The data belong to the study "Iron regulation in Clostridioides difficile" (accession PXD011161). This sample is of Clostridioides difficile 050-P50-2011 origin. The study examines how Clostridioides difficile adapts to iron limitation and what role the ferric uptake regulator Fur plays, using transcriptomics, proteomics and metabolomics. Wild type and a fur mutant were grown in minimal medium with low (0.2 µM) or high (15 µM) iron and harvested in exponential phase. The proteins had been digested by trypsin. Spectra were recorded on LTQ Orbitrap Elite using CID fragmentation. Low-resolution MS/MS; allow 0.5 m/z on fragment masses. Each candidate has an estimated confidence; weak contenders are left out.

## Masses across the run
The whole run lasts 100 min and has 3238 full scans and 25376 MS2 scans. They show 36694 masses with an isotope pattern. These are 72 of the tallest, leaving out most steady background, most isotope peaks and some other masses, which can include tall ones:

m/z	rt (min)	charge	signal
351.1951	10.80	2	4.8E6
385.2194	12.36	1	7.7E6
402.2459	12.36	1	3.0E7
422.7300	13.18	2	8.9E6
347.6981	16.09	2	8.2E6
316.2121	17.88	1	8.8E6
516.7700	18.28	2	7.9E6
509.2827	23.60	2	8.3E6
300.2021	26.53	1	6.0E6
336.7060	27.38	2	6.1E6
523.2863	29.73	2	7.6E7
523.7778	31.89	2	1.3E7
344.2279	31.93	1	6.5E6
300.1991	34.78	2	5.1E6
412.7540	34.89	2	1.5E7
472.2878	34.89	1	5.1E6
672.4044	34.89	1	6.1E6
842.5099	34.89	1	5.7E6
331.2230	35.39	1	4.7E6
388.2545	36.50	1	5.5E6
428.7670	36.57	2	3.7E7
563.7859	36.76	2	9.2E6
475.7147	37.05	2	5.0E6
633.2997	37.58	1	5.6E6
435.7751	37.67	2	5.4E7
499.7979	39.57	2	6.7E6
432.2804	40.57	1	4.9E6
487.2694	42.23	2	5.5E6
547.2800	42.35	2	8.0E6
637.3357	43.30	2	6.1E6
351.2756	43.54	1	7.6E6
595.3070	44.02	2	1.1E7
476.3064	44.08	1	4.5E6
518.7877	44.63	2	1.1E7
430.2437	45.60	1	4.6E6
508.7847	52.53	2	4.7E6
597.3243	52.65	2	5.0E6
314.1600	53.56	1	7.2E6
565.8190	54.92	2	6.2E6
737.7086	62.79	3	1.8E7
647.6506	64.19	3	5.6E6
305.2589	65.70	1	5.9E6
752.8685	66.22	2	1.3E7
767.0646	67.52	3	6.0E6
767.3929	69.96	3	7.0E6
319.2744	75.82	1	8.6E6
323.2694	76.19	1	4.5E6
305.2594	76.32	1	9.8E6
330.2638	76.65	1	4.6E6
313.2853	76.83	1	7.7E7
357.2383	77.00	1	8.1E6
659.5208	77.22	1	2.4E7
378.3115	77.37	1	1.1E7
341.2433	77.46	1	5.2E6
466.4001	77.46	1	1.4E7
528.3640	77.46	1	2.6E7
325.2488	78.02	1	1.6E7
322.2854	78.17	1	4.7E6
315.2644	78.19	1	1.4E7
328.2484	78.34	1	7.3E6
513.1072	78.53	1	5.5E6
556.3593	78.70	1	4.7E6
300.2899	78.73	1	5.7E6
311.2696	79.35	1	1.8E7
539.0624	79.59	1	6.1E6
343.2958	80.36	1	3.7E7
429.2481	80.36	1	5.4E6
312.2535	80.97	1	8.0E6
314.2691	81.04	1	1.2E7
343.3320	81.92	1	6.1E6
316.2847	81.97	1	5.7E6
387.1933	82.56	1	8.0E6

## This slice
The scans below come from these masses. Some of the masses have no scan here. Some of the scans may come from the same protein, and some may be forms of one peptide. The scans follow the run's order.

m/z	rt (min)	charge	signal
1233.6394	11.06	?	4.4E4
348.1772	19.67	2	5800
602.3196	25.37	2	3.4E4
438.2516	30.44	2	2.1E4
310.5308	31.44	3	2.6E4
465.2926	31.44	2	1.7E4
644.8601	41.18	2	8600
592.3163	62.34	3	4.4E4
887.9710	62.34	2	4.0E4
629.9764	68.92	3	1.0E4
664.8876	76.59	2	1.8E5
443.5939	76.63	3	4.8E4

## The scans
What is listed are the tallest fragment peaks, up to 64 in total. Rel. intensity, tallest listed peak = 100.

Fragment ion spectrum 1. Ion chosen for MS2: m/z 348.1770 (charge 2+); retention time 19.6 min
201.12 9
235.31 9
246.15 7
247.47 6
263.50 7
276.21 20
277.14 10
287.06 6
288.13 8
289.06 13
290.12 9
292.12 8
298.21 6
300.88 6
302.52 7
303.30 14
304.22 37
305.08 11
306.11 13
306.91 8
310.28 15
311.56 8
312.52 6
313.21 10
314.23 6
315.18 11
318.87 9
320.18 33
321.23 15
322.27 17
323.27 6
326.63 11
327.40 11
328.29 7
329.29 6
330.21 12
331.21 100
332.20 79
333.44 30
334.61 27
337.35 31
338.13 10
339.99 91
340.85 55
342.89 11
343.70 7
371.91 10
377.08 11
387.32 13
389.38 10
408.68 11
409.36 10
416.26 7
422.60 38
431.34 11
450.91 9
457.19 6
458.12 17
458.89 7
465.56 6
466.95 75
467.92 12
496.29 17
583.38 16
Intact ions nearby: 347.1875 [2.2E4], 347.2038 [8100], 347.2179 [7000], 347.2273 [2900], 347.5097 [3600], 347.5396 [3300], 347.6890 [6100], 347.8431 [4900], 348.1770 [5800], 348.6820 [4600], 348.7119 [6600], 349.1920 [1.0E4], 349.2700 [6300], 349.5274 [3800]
Shortlist: unassigned

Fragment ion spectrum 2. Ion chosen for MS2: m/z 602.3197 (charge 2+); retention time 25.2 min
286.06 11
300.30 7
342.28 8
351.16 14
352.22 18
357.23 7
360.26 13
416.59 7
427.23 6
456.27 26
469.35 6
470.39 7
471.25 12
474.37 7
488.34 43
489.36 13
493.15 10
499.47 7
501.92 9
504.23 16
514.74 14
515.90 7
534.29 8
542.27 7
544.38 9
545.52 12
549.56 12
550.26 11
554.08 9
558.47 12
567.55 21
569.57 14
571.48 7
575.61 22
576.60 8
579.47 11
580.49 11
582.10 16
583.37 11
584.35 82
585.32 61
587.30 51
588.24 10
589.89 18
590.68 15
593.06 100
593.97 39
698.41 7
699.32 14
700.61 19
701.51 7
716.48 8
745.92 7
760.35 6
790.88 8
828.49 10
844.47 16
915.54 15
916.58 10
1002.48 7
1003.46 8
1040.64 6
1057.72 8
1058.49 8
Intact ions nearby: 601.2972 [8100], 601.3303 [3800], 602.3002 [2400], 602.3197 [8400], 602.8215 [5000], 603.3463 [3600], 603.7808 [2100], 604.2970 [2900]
Shortlist:
1. SNSSQIVQNVK, 0.99
Fragment matches:
360.26	y3
488.34	y4
587.30	y5
700.61	y6
828.49	y7
915.54	y8
1002.48	y9
501.92	y9^2+
504.23	b5
716.48	b7
844.47	b8
342.28	y3-H2O
470.39	y4-H2O
471.25	y4-NH3
698.41	b7-H2O
699.32	b7-NH3
1040.64	b10-NH3
593.06	prec-H2O^2+
489.36	y4 isotope
588.24	y5 isotope
701.51	y6 isotope
916.58	y8 isotope

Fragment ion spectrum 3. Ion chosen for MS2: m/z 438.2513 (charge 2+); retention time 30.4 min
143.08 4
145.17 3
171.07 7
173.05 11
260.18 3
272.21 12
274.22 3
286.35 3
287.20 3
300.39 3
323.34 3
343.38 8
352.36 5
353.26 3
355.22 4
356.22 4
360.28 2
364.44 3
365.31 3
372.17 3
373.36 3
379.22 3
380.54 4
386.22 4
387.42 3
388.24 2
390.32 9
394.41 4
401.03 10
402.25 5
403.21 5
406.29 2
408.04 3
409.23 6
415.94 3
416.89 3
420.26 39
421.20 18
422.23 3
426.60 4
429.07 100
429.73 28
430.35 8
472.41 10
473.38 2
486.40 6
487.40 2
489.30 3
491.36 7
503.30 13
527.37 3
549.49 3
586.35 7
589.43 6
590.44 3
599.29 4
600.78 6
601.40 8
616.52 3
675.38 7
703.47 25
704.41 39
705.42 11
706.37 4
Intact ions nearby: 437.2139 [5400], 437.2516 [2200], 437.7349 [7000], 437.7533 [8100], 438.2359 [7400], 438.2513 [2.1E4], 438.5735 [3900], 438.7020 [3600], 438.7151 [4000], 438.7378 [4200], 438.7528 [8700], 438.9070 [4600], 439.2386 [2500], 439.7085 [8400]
Shortlist:
1. TASILNTR, 0.85
Fragment matches:
390.32	y3
503.30	y4
616.52	y5
703.47	y6
173.05	b2
260.18	b3
343.38	y6-H2O^2+
355.22	b4-H2O
145.17	a2
429.07	prec-H2O^2+

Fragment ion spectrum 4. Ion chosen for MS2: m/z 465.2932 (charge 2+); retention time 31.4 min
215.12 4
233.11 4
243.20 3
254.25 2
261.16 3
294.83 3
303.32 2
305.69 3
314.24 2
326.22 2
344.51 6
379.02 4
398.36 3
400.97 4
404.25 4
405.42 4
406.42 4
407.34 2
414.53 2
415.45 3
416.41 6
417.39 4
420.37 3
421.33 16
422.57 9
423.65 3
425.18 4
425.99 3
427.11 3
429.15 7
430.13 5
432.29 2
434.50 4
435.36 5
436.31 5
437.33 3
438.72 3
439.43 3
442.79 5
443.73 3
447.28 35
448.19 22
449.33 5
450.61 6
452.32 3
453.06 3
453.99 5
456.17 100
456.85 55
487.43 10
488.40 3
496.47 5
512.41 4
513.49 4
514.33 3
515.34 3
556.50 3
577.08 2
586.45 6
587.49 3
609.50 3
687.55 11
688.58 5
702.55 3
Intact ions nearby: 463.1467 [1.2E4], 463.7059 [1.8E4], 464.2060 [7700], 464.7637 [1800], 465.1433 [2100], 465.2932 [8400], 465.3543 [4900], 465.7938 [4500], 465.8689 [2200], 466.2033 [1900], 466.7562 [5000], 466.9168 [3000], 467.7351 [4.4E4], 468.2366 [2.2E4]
Shortlist:
1. ELTVAIKR, 0.98
Fragment matches:
303.32	y2
416.41	y3
487.43	y4
586.45	y5
687.55	y6
243.20	b2
398.36	y3-H2O
326.22	b3-H2O
456.17	prec-H2O^2+
488.40	y4 isotope
688.58	y6 isotope

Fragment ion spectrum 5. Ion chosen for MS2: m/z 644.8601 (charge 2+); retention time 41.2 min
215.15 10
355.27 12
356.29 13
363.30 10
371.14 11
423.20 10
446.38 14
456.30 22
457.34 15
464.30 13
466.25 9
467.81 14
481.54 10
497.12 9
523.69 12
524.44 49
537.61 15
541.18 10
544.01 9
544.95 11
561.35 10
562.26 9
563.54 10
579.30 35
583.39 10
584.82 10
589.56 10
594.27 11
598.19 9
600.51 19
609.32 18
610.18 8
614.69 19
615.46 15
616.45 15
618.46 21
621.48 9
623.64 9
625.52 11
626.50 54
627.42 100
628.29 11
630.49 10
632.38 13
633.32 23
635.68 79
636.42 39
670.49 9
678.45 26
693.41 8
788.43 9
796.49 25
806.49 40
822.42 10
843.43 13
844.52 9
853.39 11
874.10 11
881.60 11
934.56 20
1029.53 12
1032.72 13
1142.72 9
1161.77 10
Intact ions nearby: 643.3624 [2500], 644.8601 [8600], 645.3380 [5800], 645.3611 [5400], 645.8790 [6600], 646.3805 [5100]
Shortlist:
1. KQSAEALDSVLK, 0.99
Fragment matches:
446.38	y4
561.35	y5
1032.72	y10
843.43	b8
1029.53	b10
1142.72	b11
635.68	prec-H2O^2+
844.52	b8 isotope

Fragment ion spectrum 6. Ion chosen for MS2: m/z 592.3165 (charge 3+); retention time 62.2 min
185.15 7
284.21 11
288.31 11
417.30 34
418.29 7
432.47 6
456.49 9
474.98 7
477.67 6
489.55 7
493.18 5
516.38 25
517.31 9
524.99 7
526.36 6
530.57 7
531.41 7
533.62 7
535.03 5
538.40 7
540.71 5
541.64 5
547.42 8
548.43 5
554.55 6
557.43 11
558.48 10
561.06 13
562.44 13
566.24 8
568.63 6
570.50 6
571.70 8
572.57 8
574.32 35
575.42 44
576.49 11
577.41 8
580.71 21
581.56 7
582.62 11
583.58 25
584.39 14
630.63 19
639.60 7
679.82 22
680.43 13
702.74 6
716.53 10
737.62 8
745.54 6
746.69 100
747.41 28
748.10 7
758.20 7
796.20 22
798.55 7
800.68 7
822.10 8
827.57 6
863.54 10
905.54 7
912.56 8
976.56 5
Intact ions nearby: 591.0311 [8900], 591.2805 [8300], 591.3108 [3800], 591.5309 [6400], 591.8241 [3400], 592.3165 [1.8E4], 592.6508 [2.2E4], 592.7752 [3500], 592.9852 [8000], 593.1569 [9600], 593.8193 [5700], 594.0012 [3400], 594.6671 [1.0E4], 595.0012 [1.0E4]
Shortlist:
1. AIVPSGASTGAFEAVELR, 0.90
Fragment matches:
288.31	y2
417.30	y3
516.38	y4
716.53	y6
863.54	y7
746.69	y15^2+
796.20	y16^2+
185.15	b2
284.21	b3
912.56	b11
630.63	b14^2+
679.82	b15^2+
737.62	y15-H2O^2+
418.29	y3 isotope
517.31	y4 isotope

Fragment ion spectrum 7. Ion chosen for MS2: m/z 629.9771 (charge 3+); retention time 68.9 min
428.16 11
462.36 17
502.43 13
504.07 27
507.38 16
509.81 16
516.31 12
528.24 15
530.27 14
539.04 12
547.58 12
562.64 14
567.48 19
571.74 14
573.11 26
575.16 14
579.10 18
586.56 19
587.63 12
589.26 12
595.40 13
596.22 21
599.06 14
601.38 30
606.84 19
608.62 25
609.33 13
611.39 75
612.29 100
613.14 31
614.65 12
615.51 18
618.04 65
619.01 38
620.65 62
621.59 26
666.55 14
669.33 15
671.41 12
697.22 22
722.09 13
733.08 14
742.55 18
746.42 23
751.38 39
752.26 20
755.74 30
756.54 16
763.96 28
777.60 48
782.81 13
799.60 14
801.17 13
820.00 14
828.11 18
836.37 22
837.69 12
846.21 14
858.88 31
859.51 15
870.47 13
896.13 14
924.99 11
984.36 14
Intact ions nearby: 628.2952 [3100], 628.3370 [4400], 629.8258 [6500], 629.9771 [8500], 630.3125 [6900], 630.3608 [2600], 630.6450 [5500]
Shortlist:
1. GNPTVEVEVVLEDGAM[+15.9949]GR, 0.75
Fragment matches:
507.38	y5
751.38	y7
596.22	y11^2+
858.88	y16^2+
697.22	b7
752.26	y7 isotope

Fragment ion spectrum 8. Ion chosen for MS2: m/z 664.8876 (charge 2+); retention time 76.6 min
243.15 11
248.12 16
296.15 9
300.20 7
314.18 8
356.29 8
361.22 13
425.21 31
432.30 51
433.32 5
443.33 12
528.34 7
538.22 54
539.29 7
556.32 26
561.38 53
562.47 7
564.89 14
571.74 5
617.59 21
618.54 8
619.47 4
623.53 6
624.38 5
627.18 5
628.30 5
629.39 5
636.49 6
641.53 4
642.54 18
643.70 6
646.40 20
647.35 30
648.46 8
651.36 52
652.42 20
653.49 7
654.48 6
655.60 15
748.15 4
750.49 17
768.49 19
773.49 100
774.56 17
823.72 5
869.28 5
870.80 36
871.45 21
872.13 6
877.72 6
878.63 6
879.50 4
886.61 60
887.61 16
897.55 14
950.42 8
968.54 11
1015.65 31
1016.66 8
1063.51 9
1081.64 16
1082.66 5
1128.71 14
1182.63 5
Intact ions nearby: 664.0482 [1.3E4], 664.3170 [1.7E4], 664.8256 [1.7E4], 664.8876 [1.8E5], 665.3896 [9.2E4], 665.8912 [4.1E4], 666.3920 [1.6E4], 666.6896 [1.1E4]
Shortlist:
1. EALELIVEAITK, 0.99
Fragment matches:
248.12	y2
361.22	y3
432.30	y4
561.38	y5
773.49	y7
886.61	y8
1015.65	y9
1128.71	y10
564.89	y10^2+
314.18	b3
443.33	b4
556.32	b5
768.49	b7
897.55	b8
968.54	b9
1081.64	b10
296.15	b3-H2O
425.21	b4-H2O
538.22	b5-H2O
651.36	b6-H2O
750.49	b7-H2O
528.34	a5
433.32	y4 isotope
562.47	y5 isotope
652.42	b6-H2O isotope
774.56	y7 isotope
887.61	y8 isotope
1016.66	y9 isotope
1082.66	b10 isotope

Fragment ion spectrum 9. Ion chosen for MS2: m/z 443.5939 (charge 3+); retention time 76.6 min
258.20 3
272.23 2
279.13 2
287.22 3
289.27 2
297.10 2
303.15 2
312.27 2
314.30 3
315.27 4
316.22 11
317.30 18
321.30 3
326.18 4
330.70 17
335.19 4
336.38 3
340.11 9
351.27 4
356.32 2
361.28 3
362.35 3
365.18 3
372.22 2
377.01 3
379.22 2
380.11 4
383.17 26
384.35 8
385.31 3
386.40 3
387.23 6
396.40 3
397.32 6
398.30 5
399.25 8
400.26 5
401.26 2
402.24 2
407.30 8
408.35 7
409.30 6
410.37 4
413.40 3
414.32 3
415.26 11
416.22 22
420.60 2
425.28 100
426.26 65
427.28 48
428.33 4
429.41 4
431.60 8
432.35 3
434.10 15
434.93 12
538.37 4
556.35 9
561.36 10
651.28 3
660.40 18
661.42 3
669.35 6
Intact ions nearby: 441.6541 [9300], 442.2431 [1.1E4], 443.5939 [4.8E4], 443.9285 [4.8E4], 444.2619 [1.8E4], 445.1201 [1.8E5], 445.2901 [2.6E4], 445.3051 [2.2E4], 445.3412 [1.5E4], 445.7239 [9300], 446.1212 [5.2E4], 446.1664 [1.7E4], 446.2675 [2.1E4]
The same neutral mass as scan 8, in a different charge state and at about the same time. Shared peaks include that scan's b5, y3 and y5.
Shortlist:
1. EALELIVEAITK, 0.98
Fragment matches:
361.28	y3
561.36	y5
660.40	y6
330.70	y6^2+
556.35	b5
669.35	b6
425.28	b4-H2O
415.26	y4-NH3 or a4
661.42	y6 isotope

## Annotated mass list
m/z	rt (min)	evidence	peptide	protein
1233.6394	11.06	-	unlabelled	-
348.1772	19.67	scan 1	unlabelled	-
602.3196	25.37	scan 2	SNSSQIVQNVK	Polysaccharide deacetylase (A0A9P4DAL7)
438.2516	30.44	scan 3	TASILNTR	ABC transporter permease (A0AB74QDX3)
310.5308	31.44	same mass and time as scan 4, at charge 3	ELTVAIKR	rpsR
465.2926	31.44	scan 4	ELTVAIKR	rpsR
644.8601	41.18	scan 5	KQSAEALDSVLK	Polysaccharide deacetylase (A0A9P4DAL7)
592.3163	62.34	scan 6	AIVPSGASTGAFEAVELR	eno
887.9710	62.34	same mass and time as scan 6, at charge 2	AIVPSGASTGAFEAVELR	eno
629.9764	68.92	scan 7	GNPTVEVEVVLEDGAM[+15.9949]GR (uncertain)	eno, if the peptide is right
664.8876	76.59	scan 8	EALELIVEAITK	eno
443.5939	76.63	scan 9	EALELIVEAITK	eno

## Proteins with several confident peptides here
- Scans 2 and 5: 2 peptides of Polysaccharide deacetylase (KRQ00_002889, A0A9P4DAL7). These scans cover residues 207-217 and 239-250 of its 277 residues.
- Scans 6, 8 and 9: 2 peptides of Enolase (eno, Q181T5). These scans cover residues 35-52 and 217-228 of its 430 residues. Scan 7 may belong here too.